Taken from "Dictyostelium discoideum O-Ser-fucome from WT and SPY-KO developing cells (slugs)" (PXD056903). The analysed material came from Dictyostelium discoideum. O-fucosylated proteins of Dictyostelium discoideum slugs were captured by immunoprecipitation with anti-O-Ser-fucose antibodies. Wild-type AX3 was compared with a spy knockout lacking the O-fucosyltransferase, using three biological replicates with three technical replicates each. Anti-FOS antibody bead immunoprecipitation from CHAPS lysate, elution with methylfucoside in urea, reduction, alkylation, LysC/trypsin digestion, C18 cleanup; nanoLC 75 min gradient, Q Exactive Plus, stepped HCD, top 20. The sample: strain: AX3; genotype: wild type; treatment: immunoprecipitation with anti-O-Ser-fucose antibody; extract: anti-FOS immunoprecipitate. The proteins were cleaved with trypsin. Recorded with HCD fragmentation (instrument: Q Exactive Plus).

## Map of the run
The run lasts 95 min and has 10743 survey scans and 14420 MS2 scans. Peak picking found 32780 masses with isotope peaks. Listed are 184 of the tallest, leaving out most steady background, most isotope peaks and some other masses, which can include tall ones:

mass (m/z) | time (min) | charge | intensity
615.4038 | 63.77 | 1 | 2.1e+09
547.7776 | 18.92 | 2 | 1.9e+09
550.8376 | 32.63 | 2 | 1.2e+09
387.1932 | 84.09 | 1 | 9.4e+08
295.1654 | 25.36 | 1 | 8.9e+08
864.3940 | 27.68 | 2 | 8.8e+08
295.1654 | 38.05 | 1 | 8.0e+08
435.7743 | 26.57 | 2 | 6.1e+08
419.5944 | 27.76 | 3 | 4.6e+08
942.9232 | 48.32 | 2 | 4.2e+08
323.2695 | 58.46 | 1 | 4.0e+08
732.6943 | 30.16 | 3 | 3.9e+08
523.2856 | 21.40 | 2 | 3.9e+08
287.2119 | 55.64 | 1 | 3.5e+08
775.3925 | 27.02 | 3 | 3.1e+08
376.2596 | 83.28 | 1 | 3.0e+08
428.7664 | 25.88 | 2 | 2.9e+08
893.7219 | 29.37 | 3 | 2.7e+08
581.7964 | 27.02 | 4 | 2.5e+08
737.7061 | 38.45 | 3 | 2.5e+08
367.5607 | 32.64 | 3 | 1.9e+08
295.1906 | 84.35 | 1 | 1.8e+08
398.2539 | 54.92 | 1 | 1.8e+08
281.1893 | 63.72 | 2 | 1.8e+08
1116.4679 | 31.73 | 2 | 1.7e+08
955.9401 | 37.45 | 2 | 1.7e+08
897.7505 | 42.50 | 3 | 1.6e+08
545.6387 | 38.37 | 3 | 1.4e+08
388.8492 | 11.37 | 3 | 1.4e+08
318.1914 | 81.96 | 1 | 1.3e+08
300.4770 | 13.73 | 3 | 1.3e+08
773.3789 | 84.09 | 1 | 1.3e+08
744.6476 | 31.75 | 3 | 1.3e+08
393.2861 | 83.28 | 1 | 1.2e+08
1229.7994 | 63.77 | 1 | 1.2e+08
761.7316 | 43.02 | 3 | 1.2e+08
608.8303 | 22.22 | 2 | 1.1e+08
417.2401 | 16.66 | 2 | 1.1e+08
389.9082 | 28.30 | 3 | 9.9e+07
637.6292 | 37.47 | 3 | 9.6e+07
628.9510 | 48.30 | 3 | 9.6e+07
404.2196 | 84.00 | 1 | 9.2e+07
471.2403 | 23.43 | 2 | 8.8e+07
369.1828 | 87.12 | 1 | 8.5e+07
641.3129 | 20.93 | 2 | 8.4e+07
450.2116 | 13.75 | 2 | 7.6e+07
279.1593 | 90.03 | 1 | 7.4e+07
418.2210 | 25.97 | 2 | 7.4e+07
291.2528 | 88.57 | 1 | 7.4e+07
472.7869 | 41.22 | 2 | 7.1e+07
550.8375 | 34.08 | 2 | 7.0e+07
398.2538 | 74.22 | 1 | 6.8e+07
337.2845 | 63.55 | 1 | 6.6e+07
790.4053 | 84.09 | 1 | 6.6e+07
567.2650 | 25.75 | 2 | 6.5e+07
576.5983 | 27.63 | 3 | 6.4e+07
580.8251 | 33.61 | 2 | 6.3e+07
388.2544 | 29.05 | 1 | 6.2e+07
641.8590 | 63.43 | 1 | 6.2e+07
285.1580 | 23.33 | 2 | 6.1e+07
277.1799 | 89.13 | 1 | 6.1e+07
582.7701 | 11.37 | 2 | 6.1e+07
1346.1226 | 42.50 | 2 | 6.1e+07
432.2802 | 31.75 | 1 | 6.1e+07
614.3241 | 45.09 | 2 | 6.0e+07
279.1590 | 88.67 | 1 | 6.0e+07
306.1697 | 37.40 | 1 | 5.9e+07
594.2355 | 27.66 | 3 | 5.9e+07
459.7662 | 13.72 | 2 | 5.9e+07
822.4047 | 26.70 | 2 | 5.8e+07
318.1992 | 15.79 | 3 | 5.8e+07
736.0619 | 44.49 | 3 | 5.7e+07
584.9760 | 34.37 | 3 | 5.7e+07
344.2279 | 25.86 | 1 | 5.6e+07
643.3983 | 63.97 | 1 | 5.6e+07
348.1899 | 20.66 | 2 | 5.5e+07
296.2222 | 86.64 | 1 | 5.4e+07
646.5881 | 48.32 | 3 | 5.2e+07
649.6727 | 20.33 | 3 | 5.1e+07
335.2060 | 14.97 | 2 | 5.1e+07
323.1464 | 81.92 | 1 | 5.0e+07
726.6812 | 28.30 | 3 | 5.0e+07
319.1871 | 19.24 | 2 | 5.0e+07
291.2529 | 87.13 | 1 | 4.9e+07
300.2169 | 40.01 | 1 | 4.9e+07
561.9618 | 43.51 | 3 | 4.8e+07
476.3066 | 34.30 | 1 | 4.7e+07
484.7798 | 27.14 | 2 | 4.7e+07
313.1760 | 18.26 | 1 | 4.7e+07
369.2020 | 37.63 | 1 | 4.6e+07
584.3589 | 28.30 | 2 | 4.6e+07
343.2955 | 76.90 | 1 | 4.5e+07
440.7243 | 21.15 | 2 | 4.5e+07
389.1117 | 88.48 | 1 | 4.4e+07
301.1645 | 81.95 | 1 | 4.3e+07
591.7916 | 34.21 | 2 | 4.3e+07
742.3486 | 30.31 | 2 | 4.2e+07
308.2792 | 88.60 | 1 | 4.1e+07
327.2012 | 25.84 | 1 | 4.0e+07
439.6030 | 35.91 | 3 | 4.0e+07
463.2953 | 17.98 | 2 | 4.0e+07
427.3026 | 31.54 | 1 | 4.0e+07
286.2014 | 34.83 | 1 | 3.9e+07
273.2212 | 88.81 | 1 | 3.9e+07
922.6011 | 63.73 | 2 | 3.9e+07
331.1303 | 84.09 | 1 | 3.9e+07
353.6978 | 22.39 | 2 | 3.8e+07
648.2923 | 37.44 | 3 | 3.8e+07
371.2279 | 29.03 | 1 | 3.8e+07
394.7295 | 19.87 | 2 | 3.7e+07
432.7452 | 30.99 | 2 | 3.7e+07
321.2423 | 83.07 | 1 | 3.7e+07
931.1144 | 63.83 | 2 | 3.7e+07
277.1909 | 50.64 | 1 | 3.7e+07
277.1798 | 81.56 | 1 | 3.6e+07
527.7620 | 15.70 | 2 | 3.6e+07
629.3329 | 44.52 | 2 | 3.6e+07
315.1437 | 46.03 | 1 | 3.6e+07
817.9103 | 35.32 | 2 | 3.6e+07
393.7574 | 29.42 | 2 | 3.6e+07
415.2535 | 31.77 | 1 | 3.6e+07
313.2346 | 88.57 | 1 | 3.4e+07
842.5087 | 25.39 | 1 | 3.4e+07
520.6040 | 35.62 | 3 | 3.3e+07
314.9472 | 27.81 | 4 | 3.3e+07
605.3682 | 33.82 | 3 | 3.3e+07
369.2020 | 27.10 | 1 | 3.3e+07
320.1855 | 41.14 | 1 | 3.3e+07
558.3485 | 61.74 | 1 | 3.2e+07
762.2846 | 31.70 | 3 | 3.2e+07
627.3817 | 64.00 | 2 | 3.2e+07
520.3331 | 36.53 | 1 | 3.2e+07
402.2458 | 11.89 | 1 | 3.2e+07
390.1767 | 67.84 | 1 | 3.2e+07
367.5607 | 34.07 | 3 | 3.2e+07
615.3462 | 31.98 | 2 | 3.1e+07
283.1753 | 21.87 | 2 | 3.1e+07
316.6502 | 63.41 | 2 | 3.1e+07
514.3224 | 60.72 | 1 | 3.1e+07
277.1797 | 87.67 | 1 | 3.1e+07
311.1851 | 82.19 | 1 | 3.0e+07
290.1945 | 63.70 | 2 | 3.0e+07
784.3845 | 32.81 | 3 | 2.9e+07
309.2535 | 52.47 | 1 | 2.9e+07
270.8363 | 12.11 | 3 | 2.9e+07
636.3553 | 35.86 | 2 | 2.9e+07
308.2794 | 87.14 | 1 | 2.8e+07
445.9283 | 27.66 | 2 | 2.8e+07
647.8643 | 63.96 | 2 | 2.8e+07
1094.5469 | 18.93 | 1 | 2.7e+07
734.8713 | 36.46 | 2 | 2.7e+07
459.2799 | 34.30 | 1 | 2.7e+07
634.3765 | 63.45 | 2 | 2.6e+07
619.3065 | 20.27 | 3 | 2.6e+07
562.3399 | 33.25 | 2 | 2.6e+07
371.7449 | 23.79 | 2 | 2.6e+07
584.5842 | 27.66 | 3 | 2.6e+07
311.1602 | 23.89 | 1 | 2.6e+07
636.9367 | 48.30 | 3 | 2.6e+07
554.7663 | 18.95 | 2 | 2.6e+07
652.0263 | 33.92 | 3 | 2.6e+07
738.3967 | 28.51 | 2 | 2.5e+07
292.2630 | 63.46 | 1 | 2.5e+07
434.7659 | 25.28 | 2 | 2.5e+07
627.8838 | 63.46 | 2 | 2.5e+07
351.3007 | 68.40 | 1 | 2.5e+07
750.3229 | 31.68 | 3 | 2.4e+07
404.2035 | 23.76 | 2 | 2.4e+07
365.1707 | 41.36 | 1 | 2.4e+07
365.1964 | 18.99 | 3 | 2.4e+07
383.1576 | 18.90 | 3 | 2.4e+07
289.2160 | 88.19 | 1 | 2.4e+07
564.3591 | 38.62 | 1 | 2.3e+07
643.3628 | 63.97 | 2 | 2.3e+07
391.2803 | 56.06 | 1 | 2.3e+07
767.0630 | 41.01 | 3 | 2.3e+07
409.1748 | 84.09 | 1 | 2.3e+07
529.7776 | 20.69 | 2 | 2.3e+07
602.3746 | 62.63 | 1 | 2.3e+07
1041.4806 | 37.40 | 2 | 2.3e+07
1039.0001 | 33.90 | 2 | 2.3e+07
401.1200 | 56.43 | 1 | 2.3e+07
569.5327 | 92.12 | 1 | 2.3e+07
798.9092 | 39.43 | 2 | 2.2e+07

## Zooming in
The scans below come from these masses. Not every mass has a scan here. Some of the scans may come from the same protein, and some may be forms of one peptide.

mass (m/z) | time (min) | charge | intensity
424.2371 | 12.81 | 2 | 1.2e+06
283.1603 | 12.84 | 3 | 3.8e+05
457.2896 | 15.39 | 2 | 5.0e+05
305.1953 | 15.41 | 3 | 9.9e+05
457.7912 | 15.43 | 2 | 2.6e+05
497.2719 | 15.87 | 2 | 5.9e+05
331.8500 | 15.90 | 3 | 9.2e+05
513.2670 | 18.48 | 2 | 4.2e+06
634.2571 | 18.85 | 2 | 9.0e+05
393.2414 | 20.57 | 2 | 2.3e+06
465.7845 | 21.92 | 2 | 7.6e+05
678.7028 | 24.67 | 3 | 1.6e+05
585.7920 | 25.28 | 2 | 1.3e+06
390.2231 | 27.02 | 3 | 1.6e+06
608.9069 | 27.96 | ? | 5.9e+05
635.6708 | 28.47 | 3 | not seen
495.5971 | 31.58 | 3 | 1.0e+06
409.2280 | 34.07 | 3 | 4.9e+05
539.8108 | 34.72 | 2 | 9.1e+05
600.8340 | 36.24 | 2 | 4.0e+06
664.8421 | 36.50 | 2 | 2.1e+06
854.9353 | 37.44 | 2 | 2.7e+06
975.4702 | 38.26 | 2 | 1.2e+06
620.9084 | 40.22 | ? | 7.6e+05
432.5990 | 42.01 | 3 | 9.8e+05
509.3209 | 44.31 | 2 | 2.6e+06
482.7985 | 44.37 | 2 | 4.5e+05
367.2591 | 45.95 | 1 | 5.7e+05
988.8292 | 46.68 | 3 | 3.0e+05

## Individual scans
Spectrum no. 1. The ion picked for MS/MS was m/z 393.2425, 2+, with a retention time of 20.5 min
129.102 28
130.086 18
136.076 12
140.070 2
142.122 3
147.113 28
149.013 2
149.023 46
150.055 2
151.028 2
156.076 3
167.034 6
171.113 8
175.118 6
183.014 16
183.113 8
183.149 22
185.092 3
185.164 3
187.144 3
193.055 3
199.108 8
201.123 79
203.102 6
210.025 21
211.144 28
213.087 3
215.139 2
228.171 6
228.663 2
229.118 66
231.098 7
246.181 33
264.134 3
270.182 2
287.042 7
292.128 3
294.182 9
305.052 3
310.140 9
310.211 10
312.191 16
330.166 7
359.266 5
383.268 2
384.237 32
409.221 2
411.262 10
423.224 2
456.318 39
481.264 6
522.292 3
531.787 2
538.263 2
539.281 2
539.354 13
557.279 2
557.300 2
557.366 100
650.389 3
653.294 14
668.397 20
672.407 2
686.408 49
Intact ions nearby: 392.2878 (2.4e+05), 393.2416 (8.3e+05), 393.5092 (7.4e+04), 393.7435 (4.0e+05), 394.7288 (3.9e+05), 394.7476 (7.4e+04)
Interpretation: VETPIVK
How sure: almost certain
Identified fragments:
y1+	147.11
y2+	246.18
y3+	359.27
y4+	456.32
y4++	228.66
y5+	557.37
y6+	686.41
b2+	229.12
b3+	330.17
y1-H2O+	129.10
y1-NH3+	130.09
y2-H2O+	228.17
y5-H2O+	539.35
y5-H2O++	270.18
y6-H2O+	668.40
b5-H2O+	522.29
a2+	201.12
precursor-H2O++	384.24
int(TP-CO)	171.11
int(PI-CO)	183.15
int(TP)	199.11
int(ET-CO)	203.10
int(PI)	211.14
int(ET-H2O)	213.09
int(ET)	231.10
int(TPI-H2O)	294.18
int(PIV)	310.21
int(TPI)	312.19
int(TPIV)	411.26

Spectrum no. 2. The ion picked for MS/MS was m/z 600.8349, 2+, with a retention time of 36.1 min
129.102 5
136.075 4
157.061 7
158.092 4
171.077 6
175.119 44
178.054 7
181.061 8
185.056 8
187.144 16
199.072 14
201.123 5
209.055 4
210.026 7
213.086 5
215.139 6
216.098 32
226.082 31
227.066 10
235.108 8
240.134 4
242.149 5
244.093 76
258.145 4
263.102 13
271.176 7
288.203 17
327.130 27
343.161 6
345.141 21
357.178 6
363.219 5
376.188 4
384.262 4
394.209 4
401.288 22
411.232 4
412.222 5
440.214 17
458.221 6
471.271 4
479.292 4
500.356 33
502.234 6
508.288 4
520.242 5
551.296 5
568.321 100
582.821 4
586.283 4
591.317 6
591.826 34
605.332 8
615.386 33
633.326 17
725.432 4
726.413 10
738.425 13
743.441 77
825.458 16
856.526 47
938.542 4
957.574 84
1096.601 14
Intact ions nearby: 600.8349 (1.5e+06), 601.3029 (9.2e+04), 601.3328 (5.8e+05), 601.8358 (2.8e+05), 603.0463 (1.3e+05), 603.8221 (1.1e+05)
Interpretation: NETIQDVLIR
How sure: almost certain
Identified fragments:
y1+	175.12
y2+	288.20
y3+	401.29
y4+	500.36
y5+	615.39
y6+	743.44
y7+	856.53
y8+	957.57
y8++	479.29
b2+	244.09
b3+	345.14
b4+	458.22
b5+	586.28
y1-NH3+	158.09
y2-NH3+	271.18
y3-NH3+	384.26
y6-H2O+	725.43
y6-NH3+	726.41
y6-H2O++	363.22
b2-H2O+	226.08
b2-NH3+	227.07
b3-H2O+	327.13
b4-H2O+	440.21
a2+	216.10
precursor-H2O++	591.83
int(TI-CO)	187.14
int(TI)	215.14
int(IQ)	242.15
int(QDV)	343.16
int(IQD)	357.18
Another precursor seems to contribute: FDLSGIPPAQR [z=2] - b2+ 263.10, b3+ 376.19, y4+ 471.27, b5+ 520.24, y5+ 568.32, b6+ 633.33, y7+ 738.43, y8+ 825.46, y9+ 938.54

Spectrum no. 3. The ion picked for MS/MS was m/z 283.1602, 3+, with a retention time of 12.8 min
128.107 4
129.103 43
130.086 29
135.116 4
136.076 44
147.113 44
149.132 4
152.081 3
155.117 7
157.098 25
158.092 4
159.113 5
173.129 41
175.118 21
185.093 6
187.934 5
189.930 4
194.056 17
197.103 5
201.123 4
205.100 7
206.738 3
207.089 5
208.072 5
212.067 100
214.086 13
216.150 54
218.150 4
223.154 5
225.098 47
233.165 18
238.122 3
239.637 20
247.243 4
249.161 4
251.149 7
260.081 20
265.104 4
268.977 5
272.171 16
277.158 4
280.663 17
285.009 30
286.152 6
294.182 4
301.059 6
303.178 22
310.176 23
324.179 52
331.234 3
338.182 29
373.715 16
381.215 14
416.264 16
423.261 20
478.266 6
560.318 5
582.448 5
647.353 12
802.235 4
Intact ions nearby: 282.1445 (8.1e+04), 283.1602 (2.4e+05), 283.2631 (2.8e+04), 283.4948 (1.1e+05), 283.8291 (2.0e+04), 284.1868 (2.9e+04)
Interpretation: TVSHLYK
How sure: almost certain
Identified fragments:
y1+	147.11
y2+	310.18
y3+	423.26
y4+	560.32
y4++	280.66
y5+	647.35
y5++	324.18
y6++	373.72
b2+	201.12
y1-H2O+	129.10
y1-NH3+	130.09
a2+	173.13
precursor-H2O+++	277.16
int(SHL)	338.18
imm Y	136.08

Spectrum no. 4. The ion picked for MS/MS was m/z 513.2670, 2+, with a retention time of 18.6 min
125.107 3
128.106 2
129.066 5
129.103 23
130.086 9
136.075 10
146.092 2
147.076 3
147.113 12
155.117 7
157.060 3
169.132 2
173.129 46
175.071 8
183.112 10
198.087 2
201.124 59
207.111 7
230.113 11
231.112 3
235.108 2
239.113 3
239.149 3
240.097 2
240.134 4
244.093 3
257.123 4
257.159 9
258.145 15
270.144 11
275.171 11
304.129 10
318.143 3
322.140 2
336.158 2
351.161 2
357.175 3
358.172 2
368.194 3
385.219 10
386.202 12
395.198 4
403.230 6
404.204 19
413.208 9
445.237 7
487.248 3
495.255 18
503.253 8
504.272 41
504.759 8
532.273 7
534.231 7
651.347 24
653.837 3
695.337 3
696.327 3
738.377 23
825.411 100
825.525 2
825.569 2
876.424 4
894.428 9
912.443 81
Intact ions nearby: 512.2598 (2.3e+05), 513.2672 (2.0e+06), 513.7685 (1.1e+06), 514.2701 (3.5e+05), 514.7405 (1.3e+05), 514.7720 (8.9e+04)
Interpretation: ISSSFTQQK
How sure: almost certain
Identified fragments:
y1+	147.11
y2+	275.17
y3+	403.23
y4+	504.27
y5+	651.35
y6+	738.38
y7+	825.41
y7++	413.21
y8+	912.44
b2+	201.12
y1-H2O+	129.10
y1-NH3+	130.09
y2-H2O+	257.16
y2-NH3+	258.15
y3-H2O+	385.22
y3-NH3+	386.20
y4-NH3+	487.25
y7-H2O++	404.20
y8-H2O+	894.43
b2-H2O+	183.11
b3-H2O+	270.14
b4-H2O+	357.18
a2+	173.13
precursor-NH3++	504.76
int(SS-CO)	147.08
int(SS-H2O)	157.06
int(SS)	175.07
int(SF-CO)	207.11
int(TQ)	230.11
int(SF)	235.11
int(QQ)	257.12
int(SSF-H2O)	304.13
int(SFT-H2O)	318.14
int(SSF)	322.14
int(SFT)	336.16
int(TQQ)	358.17

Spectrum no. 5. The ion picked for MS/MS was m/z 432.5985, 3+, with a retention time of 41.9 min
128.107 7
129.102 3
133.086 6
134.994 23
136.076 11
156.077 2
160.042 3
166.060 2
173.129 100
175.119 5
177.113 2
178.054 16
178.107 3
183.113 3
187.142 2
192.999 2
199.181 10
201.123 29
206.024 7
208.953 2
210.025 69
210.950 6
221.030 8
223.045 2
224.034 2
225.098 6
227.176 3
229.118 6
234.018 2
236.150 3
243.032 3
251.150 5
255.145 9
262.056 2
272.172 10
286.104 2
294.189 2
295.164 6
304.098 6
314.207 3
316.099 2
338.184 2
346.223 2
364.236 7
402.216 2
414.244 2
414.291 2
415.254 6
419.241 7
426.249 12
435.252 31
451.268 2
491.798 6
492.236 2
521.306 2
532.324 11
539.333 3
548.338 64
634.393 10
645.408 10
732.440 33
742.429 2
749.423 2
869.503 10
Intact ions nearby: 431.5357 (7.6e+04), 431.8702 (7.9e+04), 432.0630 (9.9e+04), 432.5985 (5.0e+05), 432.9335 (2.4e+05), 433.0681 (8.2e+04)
Interpretation: SILIHSLLFPR
How sure: almost certain
Identified fragments:
y1+	175.12
y2+	272.17
y3+	419.24
y4+	532.32
y5+	645.41
y6+	732.44
y7+	869.50
y7++	435.25
y8++	491.80
y9++	548.34
b2+	201.12
b3+	314.21
y2-NH3+	255.15
y3-NH3+	402.22
y7-H2O++	426.25
y9-H2O++	539.33
b2-H2O+	183.11
a2+	173.13
int(IL-CO)	199.18
int(HS)	225.10
int(IL)	227.18
int(IH)	251.15
int(IHS)	338.18
int(LIH)	364.24
int(LIHS)	451.27

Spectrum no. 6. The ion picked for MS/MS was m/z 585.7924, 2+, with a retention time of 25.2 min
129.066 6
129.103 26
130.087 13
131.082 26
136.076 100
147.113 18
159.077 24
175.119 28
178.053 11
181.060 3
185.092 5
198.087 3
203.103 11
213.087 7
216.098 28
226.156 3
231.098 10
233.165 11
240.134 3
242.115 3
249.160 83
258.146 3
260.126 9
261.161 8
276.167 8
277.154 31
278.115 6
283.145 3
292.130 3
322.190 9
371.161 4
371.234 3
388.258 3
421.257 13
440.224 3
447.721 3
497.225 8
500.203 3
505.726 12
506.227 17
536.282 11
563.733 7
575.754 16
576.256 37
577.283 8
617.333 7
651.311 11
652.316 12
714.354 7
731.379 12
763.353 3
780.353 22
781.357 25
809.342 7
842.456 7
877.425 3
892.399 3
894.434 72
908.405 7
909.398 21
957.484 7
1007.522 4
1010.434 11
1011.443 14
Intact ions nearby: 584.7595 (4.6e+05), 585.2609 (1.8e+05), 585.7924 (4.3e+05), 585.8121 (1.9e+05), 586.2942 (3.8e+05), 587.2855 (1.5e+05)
Interpretation: YIYNNDQLK
How sure: almost certain
Identified fragments:
y1+	147.11
y3+	388.26
y5+	617.33
y6+	731.38
y7+	894.43
y7++	447.72
y8+	1007.52
b2+	277.15
b3+	440.22
y1-H2O+	129.10
y1-NH3+	130.09
y3-NH3+	371.23
y6-NH3+	714.35
y7-NH3+	877.43
a2+	249.16
precursor-NH3++	577.28
int(YN)	278.12
imm Y	136.08
Another precursor seems to contribute: SATEEDDVFR [z=2] - b2+ 159.08, y1+ 175.12, b3+ 260.13, y2+ 322.19, y3+ 421.26, y4+ 536.28, y5+ 651.31, y6+ 780.35, y7+ 909.40

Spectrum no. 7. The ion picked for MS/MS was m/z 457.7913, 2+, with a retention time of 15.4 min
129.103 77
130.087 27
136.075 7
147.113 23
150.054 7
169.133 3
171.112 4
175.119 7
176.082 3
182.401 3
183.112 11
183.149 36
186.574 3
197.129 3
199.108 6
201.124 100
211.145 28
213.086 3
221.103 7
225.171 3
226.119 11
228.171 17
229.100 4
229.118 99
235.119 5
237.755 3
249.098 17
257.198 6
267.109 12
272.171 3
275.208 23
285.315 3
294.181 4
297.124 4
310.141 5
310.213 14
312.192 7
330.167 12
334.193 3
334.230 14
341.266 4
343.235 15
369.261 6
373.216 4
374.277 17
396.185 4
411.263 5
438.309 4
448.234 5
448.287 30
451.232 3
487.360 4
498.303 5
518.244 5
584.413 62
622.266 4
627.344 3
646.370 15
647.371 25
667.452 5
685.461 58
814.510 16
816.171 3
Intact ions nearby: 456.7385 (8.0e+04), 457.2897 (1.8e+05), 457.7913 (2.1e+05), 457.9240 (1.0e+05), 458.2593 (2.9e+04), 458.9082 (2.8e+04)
Interpretation: VETPIVKK with an M+1 precursor
How sure: almost certain
Identified fragments:
y1+	147.11
y2+	275.21
y3+	374.28
y4+	487.36
y5+	584.41
y6+	685.46
y6++	343.24
y7+	814.51
b2+	229.12
b3+	330.17
y1-H2O+	129.10
y1-NH3+	130.09
y2-H2O+	257.20
y6-H2O+	667.45
y6-H2O++	334.23
a2+	201.12
precursor-H2O++	448.29
int(TP-CO)	171.11
int(PI-CO)	183.15
int(TP)	199.11
int(PI)	211.15
int(VK)	228.17
int(TPI-H2O)	294.18
int(PIV)	310.21
int(TPI)	312.19
int(TPIV)	411.26
int(PIVK)	438.31

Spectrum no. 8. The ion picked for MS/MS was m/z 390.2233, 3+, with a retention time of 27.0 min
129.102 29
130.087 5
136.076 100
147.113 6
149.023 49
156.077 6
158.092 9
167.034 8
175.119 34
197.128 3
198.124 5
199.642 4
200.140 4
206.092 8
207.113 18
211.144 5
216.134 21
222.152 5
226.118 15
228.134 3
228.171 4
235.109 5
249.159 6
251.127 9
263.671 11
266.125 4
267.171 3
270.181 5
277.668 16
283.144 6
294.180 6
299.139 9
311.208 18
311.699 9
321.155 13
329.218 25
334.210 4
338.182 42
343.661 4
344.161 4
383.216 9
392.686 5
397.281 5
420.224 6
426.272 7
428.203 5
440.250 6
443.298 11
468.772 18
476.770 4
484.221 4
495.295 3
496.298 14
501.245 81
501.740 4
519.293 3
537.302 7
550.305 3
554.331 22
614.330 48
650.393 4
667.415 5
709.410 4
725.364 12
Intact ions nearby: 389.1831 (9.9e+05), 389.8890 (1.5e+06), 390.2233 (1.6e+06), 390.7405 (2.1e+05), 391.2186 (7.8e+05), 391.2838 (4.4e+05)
Interpretation: SKLPQLYYR with an M+1 precursor
How sure: almost certain
Identified fragments:
y1+	175.12
y2+	338.18
y3+	501.25
y3++	251.13
y4+	614.33
y6++	420.22
y7++	476.77
b2+	216.13
b3+	329.22
b4+	426.27
b5+	554.33
b5++	277.67
b6+	667.42
b6++	334.21
y1-NH3+	158.09
y2-NH3+	321.16
y3-NH3+	484.22
y5-NH3+	725.36
b2-H2O+	198.12
b3-H2O+	311.21
b5-NH3+	537.30
b6-NH3+	650.39
int(LP)	211.14
int(PQ)	226.12
imm Y	136.08

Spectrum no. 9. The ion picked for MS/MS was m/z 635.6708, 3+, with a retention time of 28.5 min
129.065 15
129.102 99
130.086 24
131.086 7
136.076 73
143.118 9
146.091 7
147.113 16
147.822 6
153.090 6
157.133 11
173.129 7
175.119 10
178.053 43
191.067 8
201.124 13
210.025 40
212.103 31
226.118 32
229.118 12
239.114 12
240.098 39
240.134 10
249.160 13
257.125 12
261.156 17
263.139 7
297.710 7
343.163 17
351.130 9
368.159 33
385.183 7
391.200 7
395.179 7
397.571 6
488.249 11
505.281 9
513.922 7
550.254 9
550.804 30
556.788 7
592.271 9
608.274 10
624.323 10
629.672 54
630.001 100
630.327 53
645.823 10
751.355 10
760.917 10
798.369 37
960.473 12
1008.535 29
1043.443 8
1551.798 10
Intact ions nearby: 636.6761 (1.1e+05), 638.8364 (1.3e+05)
Interpretation: QQQQQQKPNYLLFNK
How sure: highly likely
Identified fragments:
y1+	147.11
y2+	261.16
y12++	760.92
b2+	257.13
b3+	385.18
y1-H2O+	129.10
y1-NH3+	130.09
y3-NH3+	391.20
b2-H2O+	239.11
b2-NH3+	240.10
b3-NH3+	368.16
b6-H2O+	751.36
precursor-H2O+++	629.67
precursor-NH3+++	630.00
int(PN)	212.10
int(PNYL)	488.25
imm Y	136.08

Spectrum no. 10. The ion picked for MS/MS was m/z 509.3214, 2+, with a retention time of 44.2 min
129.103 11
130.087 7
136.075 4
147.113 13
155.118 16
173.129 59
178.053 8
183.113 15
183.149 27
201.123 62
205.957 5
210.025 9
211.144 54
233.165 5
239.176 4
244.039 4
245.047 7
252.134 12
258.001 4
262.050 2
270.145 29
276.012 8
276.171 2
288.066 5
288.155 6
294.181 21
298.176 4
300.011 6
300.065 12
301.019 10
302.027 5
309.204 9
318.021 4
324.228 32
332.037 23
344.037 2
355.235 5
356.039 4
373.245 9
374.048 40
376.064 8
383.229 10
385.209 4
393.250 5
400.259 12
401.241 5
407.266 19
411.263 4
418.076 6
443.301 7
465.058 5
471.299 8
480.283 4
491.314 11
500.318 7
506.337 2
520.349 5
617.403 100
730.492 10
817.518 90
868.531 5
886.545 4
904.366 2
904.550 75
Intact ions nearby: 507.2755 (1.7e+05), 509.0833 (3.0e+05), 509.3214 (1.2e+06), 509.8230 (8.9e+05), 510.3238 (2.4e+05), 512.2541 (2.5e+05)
Interpretation: ISSIPLLFK
How sure: almost certain
Identified fragments:
y1+	147.11
y2+	294.18
y3+	407.27
y4+	520.35
y5+	617.40
y5++	309.20
y6+	730.49
y7+	817.52
y8+	904.55
b2+	201.12
b3+	288.16
b4+	401.24
y1-H2O+	129.10
y1-NH3+	130.09
y2-H2O+	276.17
y7-H2O++	400.26
y8-H2O+	886.55
b2-H2O+	183.11
b3-H2O+	270.15
b4-H2O+	383.23
b5-H2O+	480.28
a2+	173.13
a4+	373.25
precursor-H2O++	500.32
int(IP-CO)	183.15
int(IP)	211.14
int(SIP)	298.18
int(IPL)	324.23
int(SSIP)	385.21
int(SIPL)	411.26
int(PLLF)	471.30

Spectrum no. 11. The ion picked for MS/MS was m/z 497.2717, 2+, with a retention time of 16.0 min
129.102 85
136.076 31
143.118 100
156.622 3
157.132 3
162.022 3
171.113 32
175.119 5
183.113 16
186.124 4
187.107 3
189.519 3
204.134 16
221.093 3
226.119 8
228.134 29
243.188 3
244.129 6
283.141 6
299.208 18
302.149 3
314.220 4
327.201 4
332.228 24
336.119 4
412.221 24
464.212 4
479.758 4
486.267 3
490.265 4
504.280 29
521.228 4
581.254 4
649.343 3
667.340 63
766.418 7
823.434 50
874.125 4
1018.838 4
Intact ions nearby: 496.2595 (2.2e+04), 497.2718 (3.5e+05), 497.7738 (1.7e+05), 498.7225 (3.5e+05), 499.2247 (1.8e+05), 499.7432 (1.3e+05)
Interpretation: GIGVYGDKGK
How sure: almost certain
Identified fragments:
y2+	204.13
y3+	332.23
y5+	504.28
y6+	667.34
y8+	823.43
y8++	412.22
b2+	171.11
b3+	228.13
b4+	327.20
b5+	490.27
y1-H2O+	129.10
y2-H2O+	186.12
y2-NH3+	187.11
y3-H2O+	314.22
y5-H2O+	486.27
y5-NH3++	244.13
a2+	143.12
a4+	299.21
int(YG)	221.09
int(YGD)	336.12
int(YGDK)	464.21
imm Y	136.08

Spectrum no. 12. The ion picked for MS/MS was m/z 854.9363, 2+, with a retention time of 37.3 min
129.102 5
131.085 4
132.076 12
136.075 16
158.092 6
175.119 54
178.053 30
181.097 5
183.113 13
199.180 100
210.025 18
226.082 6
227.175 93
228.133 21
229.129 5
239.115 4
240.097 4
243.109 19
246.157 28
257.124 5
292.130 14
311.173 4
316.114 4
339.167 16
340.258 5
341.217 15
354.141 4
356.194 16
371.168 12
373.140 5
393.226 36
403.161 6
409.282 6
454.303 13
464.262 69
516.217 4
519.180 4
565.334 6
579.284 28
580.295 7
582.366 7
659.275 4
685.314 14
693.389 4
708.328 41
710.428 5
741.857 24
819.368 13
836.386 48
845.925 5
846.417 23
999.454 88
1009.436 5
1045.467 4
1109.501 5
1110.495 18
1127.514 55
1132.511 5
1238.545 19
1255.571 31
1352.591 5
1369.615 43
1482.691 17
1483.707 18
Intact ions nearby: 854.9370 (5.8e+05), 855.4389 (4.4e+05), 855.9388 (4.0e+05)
Interpretation: LLLNQQYQEDAFAR
How sure: almost certain
Identified fragments:
y1+	175.12
y2+	246.16
y3+	393.23
y4+	464.26
y5+	579.28
y6+	708.33
y7+	836.39
y8+	999.45
y9+	1127.51
y10+	1255.57
y11+	1369.62
y11++	685.31
y12+	1482.69
y12++	741.86
b2+	227.18
b3+	340.26
b4+	454.30
b5+	582.37
b6+	710.43
y1-NH3+	158.09
y2-NH3+	229.13
y7-NH3+	819.37
y9-H2O+	1109.50
y9-NH3+	1110.50
y10-NH3+	1238.55
y11-NH3+	1352.59
b5-NH3+	565.33
b6-NH3+	693.39
a2+	199.18
precursor-H2O++	845.93
precursor-NH3++	846.42
int(LN)	228.13
int(NQ)	243.11
int(QQ)	257.12
int(QY)	292.13
int(EDA)	316.11
int(LLN)	341.22
int(LNQ)	356.19
int(NQQ)	371.17
imm Y	136.08

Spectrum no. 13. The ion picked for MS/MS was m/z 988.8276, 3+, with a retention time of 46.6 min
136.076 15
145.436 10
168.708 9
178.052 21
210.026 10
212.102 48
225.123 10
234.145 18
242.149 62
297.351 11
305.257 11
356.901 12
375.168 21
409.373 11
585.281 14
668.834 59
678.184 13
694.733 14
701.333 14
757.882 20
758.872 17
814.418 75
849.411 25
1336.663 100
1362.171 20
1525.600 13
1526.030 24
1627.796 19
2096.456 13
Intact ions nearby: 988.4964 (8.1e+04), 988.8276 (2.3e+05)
Interpretation: IQC(cam)YSSNQHLGIIIPNYLNVC(cam)EISK with an M+1 precursor
How sure: highly likely
Identified fragments:
y2+	234.15
y7+	849.41
y11+	1336.66
y11++	668.83
b2+	242.15
b12++	701.33
b13++	757.88
b14++	814.42
b2-NH3+	225.12
int(PN)	212.10
int(PNY)	375.17
imm Y	136.08

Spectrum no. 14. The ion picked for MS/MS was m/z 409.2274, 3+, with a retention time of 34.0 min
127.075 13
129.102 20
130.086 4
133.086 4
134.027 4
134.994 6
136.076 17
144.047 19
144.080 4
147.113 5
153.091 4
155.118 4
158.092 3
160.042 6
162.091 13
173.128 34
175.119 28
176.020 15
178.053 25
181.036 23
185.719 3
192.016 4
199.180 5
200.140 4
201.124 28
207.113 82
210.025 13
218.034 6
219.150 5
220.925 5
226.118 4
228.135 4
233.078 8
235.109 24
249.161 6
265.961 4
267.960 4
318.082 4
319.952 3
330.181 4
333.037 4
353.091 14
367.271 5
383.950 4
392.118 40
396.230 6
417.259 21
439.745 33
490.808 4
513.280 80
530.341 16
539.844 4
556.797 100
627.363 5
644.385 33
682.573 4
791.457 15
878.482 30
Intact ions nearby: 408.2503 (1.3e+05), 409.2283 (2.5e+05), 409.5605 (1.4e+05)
Interpretation: LSFSFNINKR
How sure: almost certain
Identified fragments:
y1+	175.12
y3+	417.26
y4+	530.34
y5+	644.39
y6+	791.46
y6++	396.23
y7+	878.48
y7++	439.75
y8++	513.28
y9++	556.80
b2+	201.12
y1-NH3+	158.09
y5-NH3+	627.36
b3-H2O+	330.18
a2+	173.13
int(NI-CO)	200.14
int(SF-CO)	207.11
int(NI)	228.14
int(SF)	235.11

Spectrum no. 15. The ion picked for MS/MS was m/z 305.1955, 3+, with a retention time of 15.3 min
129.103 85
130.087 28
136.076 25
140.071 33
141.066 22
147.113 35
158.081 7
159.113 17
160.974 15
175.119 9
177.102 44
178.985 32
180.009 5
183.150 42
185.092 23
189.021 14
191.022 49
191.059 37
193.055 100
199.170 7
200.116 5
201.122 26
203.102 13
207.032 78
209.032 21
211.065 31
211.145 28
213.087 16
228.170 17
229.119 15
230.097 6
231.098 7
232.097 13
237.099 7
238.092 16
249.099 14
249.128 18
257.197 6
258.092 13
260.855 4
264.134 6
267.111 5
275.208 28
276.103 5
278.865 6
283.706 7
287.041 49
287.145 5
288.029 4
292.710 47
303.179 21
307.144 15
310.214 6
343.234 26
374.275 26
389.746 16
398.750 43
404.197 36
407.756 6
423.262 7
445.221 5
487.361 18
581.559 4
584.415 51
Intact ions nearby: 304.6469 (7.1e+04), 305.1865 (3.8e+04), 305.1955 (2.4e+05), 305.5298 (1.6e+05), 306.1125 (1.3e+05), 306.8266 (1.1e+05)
Against scan 1, this peptide measures about 128.09 Da heavier. The peaks in common include that scan's b2+ and y1+. Moved by the same mass, divided by the ion's charge: that scan's y2+ to 374.28 (y3+ here), y3+ to 487.36 (y4+ here), y4+ to 584.42 (y5+ here), y4++ to 292.71 (y5++ here).
Interpretation: VETPIVKK
How sure: almost certain
Identified fragments:
y1+	147.11
y2+	275.21
y3+	374.28
y4+	487.36
y5+	584.42
y5++	292.71
y6++	343.23
y7++	407.76
b2+	229.12
y1-H2O+	129.10
y1-NH3+	130.09
y2-H2O+	257.20
y7-H2O++	398.75
a2+	201.12
int(PIV)	310.21

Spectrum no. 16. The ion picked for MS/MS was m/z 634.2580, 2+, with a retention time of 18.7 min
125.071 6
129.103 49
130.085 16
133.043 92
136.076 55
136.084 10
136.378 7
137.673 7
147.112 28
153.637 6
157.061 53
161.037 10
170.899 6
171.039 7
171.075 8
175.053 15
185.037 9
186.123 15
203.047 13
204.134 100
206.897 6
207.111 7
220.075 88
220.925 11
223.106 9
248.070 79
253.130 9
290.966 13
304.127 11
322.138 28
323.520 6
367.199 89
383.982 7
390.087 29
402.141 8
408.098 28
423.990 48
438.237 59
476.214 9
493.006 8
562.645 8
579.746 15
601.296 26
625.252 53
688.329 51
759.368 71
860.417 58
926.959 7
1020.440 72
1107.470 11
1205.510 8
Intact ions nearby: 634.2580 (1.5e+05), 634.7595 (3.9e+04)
Interpretation: C(cam)SC(cam)TASYAYGK
How sure: almost certain
Identified fragments:
y1+	147.11
y2+	204.13
y3+	367.20
y4+	438.24
y5+	601.30
y6+	688.33
y7+	759.37
y8+	860.42
y9+	1020.44
y10+	1107.47
b2+	248.07
b3+	408.10
y1-H2O+	129.10
y1-NH3+	130.09
y2-H2O+	186.12
b3-H2O+	390.09
a1+	133.04
a2+	220.08
precursor-H2O++	625.25
int(ASY-H2O)	304.13
int(ASY)	322.14
imm Y	136.08

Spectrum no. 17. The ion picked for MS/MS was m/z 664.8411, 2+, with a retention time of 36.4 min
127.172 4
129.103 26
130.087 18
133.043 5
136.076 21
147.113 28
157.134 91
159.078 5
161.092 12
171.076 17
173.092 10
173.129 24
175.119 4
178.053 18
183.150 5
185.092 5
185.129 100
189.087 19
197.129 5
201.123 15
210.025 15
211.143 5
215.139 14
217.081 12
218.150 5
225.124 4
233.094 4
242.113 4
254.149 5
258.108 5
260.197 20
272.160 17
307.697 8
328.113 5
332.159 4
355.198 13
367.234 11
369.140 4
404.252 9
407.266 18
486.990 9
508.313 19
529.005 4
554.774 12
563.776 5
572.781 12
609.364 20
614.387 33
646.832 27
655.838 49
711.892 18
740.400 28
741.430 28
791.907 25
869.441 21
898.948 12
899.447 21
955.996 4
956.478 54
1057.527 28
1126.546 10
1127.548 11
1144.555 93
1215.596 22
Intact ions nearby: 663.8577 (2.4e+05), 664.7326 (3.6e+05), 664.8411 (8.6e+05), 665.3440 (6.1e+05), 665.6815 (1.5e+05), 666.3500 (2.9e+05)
Interpretation: IASTSEMTTFLK
How sure: almost certain
Identified fragments:
y1+	147.11
y2+	260.20
y3+	407.27
y4+	508.31
y5+	609.36
y6+	740.40
y7+	869.44
y8+	956.48
y9+	1057.53
y10+	1144.56
y10++	572.78
y11+	1215.60
b2+	185.13
b3+	272.16
y1-H2O+	129.10
y1-NH3+	130.09
y10-H2O+	1126.55
y10-H2O++	563.78
b3-H2O+	254.15
b4-H2O+	355.20
a2+	157.13
precursor-H2O++	655.84
int(AS)	159.08
int(ST-CO)	161.09
int(ST-H2O)	171.08
int(ST)	189.09
int(SE)	217.08
int(MT)	233.09
y10-H2O+ 13C	1127.55

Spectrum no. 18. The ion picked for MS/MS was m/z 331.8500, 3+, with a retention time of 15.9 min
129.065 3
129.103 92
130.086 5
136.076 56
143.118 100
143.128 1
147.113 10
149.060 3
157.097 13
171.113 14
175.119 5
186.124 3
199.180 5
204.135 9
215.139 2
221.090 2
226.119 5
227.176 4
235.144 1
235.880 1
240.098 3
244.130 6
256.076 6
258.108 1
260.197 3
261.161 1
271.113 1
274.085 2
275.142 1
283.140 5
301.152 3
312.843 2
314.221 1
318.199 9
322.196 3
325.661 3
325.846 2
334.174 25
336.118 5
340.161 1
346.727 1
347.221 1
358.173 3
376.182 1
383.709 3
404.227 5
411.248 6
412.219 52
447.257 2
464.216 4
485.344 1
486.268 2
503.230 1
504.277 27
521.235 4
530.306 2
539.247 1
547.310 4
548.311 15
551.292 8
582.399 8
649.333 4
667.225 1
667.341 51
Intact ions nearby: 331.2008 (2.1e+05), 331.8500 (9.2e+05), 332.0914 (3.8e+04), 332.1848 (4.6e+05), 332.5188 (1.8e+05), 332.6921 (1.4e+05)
The same neutral mass as scan 11, in a different charge state and at about the same time. The peaks in common include scan 11's b2+, y2+, y5+, y6+ and y8++.
Interpretation: GIGVYGDKGK
How sure: almost certain
Identified fragments:
y1+	147.11
y2+	204.14
y4+	447.26
y5+	504.28
y6+	667.34
y6++	334.17
y7++	383.71
y8++	412.22
y9+++	312.84
b2+	171.11
y1-H2O+	129.10
y1-NH3+	130.09
y2-H2O+	186.12
y3-H2O+	314.22
y5-H2O+	486.27
y5-NH3++	244.13
y6-H2O+	649.33
y6-NH3++	325.66
a2+	143.12
precursor-H2O+++	325.85
int(GV)	157.10
int(YG)	221.09
int(GDK)	301.15
int(YGD)	336.12
int(GDKG)	358.17
int(YGDK)	464.22
imm Y	136.08

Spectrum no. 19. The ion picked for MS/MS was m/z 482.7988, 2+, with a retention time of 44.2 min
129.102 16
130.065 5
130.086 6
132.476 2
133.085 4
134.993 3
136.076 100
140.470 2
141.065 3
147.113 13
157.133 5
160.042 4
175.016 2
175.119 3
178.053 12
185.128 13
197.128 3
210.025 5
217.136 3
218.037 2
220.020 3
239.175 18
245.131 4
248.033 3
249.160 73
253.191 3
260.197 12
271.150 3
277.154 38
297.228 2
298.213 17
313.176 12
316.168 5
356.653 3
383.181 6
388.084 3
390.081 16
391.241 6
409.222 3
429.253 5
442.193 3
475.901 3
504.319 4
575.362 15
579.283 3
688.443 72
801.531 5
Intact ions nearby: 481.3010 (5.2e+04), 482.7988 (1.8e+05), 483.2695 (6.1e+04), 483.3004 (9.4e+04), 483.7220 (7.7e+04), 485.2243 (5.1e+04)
Interpretation: YLLAIMIK
How sure: almost certain
Identified fragments:
y1+	147.11
y2+	260.20
y3+	391.24
y4+	504.32
y5+	575.36
y6+	688.44
y7+	801.53
b2+	277.15
y1-H2O+	129.10
y1-NH3+	130.09
a2+	249.16
int(LA-CO)	157.13
int(LA)	185.13
int(IM-CO)	217.14
int(IM)	245.13
int(LLA)	298.21
int(AIM)	316.17
int(LAIM)	429.25
imm Y	136.08

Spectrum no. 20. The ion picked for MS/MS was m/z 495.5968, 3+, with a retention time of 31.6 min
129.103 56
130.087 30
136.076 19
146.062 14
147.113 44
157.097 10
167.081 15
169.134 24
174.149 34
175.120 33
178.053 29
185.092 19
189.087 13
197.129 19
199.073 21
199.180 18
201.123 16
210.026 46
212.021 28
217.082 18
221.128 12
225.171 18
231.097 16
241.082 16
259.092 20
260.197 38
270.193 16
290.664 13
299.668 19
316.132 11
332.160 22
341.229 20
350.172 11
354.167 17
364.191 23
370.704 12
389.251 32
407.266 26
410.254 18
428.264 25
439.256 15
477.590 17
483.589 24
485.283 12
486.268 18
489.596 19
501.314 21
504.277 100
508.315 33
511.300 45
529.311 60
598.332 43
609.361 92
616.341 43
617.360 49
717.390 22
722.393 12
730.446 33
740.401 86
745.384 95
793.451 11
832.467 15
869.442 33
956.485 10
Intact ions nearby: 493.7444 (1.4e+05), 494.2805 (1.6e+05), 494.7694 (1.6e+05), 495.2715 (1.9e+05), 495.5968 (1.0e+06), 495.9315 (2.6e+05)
Compared with scan 17, the neutral mass is about 156.10 Da heavier. Recurring here: that scan's y1+, y2+, y3+, y4+, y5+, y6+, y7+ and y8+. Shifted by that mass: scan 17's b2+ to 341.23 (b3+ here), b3+ to 428.26 (b4+ here).
Interpretation: RIASTSEMTTFLK
How sure: almost certain
Identified fragments:
y1+	147.11
y2+	260.20
y3+	407.27
y4+	508.32
y5+	609.36
y6+	740.40
y6++	370.70
y7+	869.44
y8+	956.49
b2+	270.19
b3+	341.23
b4+	428.26
b5+	529.31
b6+	616.34
b7+	745.38
y1-H2O+	129.10
y1-NH3+	130.09
y6-H2O+	722.39
b4-H2O+	410.25
b5-H2O+	511.30
b6-H2O+	598.33
b6-H2O++	299.67
b7-H2O++	364.19
a5+	501.31
a7+	717.39
precursor-H2O+++	489.60
int(ST)	189.09
int(SE-H2O)	199.07
int(SE)	217.08
int(TTF-H2O)	332.16
int(TTF)	350.17

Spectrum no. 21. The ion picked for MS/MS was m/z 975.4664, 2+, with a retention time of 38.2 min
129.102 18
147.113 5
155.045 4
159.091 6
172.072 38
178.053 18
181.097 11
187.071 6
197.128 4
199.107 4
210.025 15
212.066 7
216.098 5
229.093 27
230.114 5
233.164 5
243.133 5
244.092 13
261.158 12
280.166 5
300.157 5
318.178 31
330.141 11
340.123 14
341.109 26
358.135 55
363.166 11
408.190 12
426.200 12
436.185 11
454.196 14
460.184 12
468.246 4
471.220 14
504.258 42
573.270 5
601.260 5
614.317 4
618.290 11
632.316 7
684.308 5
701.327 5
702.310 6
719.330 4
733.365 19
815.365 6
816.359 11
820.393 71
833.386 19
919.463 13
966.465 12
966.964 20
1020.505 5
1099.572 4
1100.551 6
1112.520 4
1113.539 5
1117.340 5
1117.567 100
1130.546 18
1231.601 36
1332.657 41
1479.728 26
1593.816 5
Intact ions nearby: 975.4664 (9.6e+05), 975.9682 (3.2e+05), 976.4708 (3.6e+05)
Interpretation: NGGELFTNPTVSTQWGNK
How sure: almost certain
Identified fragments:
y1+	147.11
y2+	261.16
y3+	318.18
y4+	504.26
y5+	632.32
y6+	733.37
y7+	820.39
y8+	919.46
y9+	1020.51
y10+	1117.57
y11+	1231.60
y12+	1332.66
y13+	1479.73
b2+	172.07
b3+	229.09
b4+	358.14
b5+	471.22
b6+	618.29
b7+	719.33
b8+	833.39
b11+	1130.55
y1-H2O+	129.10
y10-NH3+	1100.55
b2-NH3+	155.05
b3-NH3+	212.07
b4-H2O+	340.12
b4-NH3+	341.11
b5-NH3+	454.20
b6-NH3+	601.26
b7-H2O+	701.33
b7-NH3+	702.31
b8-H2O+	815.37
b8-NH3+	816.36
a4+	330.14
precursor-H2O++	966.47
precursor-NH3++	966.96
int(PT-H2O)	181.10
int(GE)	187.07
int(PT)	199.11
int(TN)	216.10
int(TQ)	230.11
int(EL)	243.13
int(GGE)	244.09
int(GEL)	300.16
int(FTN)	363.17
int(PTVSTQ)	614.32
imm W	159.09

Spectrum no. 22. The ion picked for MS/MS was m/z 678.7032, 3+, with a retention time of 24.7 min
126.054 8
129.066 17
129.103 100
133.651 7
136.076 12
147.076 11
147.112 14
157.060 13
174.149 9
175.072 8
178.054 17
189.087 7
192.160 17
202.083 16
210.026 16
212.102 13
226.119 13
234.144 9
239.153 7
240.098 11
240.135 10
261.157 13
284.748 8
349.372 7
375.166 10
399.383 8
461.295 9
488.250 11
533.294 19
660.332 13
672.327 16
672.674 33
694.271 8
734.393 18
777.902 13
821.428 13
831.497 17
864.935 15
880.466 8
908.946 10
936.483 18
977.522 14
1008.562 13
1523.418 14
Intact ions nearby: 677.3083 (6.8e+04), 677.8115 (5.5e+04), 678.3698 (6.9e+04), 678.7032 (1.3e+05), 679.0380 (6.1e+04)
Interpretation: KQQQQQQKPNYLLFNK with an M+1 precursor
How sure: about even
Identified fragments:
y1+	147.11
y2+	261.16
y8+	1008.56
y1-H2O+	129.10
y14-NH3++	880.47
b2-H2O+	239.15
b2-NH3+	240.14
imm Y	136.08

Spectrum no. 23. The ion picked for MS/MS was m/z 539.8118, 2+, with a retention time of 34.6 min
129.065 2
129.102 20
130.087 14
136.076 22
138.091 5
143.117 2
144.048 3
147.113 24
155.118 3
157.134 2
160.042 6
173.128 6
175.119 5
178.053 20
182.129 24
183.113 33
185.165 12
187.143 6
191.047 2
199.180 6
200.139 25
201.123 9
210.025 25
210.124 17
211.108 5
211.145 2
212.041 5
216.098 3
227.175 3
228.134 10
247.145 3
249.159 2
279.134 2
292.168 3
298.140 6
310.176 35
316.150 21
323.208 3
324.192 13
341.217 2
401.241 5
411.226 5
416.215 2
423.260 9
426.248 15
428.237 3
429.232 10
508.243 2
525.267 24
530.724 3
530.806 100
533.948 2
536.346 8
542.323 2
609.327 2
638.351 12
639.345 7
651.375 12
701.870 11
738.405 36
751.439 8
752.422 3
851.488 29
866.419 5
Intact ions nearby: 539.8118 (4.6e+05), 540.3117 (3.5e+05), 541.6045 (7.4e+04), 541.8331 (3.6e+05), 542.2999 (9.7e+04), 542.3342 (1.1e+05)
Interpretation: QVLSDIIYK
How sure: almost certain
Identified fragments:
y1+	147.11
y2+	310.18
y3+	423.26
y4+	536.35
y5+	651.38
y6+	738.41
y7+	851.49
y7++	426.25
b2+	228.13
b3+	341.22
y1-H2O+	129.10
y1-NH3+	130.09
y2-H2O+	292.17
b2-H2O+	210.12
b2-NH3+	211.11
b3-H2O+	323.21
b3-NH3+	324.19
b4-NH3+	411.23
b5-H2O+	525.27
b6-H2O+	638.35
b7-H2O+	751.44
b7-NH3+	752.42
a2+	200.14
precursor-H2O++	530.81
int(LS-CO)	173.13
int(LS-H2O)	183.11
int(II-CO)	199.18
int(LS)	201.12
int(II)	227.18
int(LSD-H2O)	298.14
int(LSD)	316.15
int(LSDI)	429.23
imm Y	136.08

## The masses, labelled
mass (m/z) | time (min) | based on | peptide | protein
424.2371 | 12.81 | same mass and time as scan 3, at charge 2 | TVSHLYK | RCR-type E3 ubiquitin transferase (Q54P29)
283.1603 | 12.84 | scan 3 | TVSHLYK | RCR-type E3 ubiquitin transferase (Q54P29)
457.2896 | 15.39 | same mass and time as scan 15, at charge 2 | VETPIVKK | RCR-type E3 ubiquitin transferase (Q54P29)
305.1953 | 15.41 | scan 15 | VETPIVKK | RCR-type E3 ubiquitin transferase (Q54P29)
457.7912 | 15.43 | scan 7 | VETPIVKK with an M+1 precursor | RCR-type E3 ubiquitin transferase (Q54P29)
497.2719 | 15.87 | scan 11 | GIGVYGDKGK | RCR-type E3 ubiquitin transferase (Q54P29)
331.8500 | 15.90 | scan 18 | GIGVYGDKGK | RCR-type E3 ubiquitin transferase (Q54P29)
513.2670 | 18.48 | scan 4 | ISSSFTQQK | RCR-type E3 ubiquitin transferase (Q54P29)
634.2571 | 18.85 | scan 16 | C(cam)SC(cam)TASYAYGK | RCR-type E3 ubiquitin transferase (Q54P29)
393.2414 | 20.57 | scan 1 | VETPIVK | RCR-type E3 ubiquitin transferase (Q54P29)
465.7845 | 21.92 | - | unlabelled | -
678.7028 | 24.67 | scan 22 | KQQQQQQKPNYLLFNK with an M+1 precursor (uncertain) | RCR-type E3 ubiquitin transferase (Q54P29), if the peptide is right
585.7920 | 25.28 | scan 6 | YIYNNDQLK | RCR-type E3 ubiquitin transferase (Q54P29)
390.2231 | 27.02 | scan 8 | SKLPQLYYR with an M+1 precursor | RCR-type E3 ubiquitin transferase (Q54P29)
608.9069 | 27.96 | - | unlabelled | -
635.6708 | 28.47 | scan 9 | QQQQQQKPNYLLFNK | RCR-type E3 ubiquitin transferase (Q54P29)
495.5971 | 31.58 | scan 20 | RIASTSEMTTFLK | RCR-type E3 ubiquitin transferase (Q54P29)
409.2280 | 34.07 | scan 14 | LSFSFNINKR | RCR-type E3 ubiquitin transferase (Q54P29)
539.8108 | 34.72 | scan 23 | QVLSDIIYK | RCR-type E3 ubiquitin transferase (Q54P29)
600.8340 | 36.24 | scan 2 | NETIQDVLIR | RCR-type E3 ubiquitin transferase (Q54P29)
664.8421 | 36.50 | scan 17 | IASTSEMTTFLK | RCR-type E3 ubiquitin transferase (Q54P29)
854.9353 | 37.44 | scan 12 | LLLNQQYQEDAFAR | RCR-type E3 ubiquitin transferase (Q54P29)
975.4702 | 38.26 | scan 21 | NGGELFTNPTVSTQWGNK | RCR-type E3 ubiquitin transferase (Q54P29)
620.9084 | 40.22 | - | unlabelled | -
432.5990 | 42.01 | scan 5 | SILIHSLLFPR | RCR-type E3 ubiquitin transferase (Q54P29)
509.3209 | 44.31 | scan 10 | ISSIPLLFK | RCR-type E3 ubiquitin transferase (Q54P29)
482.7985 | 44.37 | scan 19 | YLLAIMIK | RCR-type E3 ubiquitin transferase (Q54P29)
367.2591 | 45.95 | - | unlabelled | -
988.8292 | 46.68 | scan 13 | IQC(cam)YSSNQHLGIIIPNYLNVC(cam)EISK with an M+1 precursor | RCR-type E3 ubiquitin transferase (Q54P29)

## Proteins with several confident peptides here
- Scans 1, 2, 3, 4, 5, 6, 7, 8, 9, 10, 11, 12, 13, 14, 15, 16, 17, 18, 19, 20, 21 and 23: 20 peptides of RCR-type E3 ubiquitin transferase (DDB_G0284853, Q54P29). These scans cover residues 861-869, 875-899, 901-915, 964-973, 1065-1077, 1081-1091, 1119-1125, 1254-1262, 1348-1365, 1402-1409, 1426-1439, 1483-1501, 1549-1556 and 1596-1634 of its 4164 residues. Scan 22 may belong here too.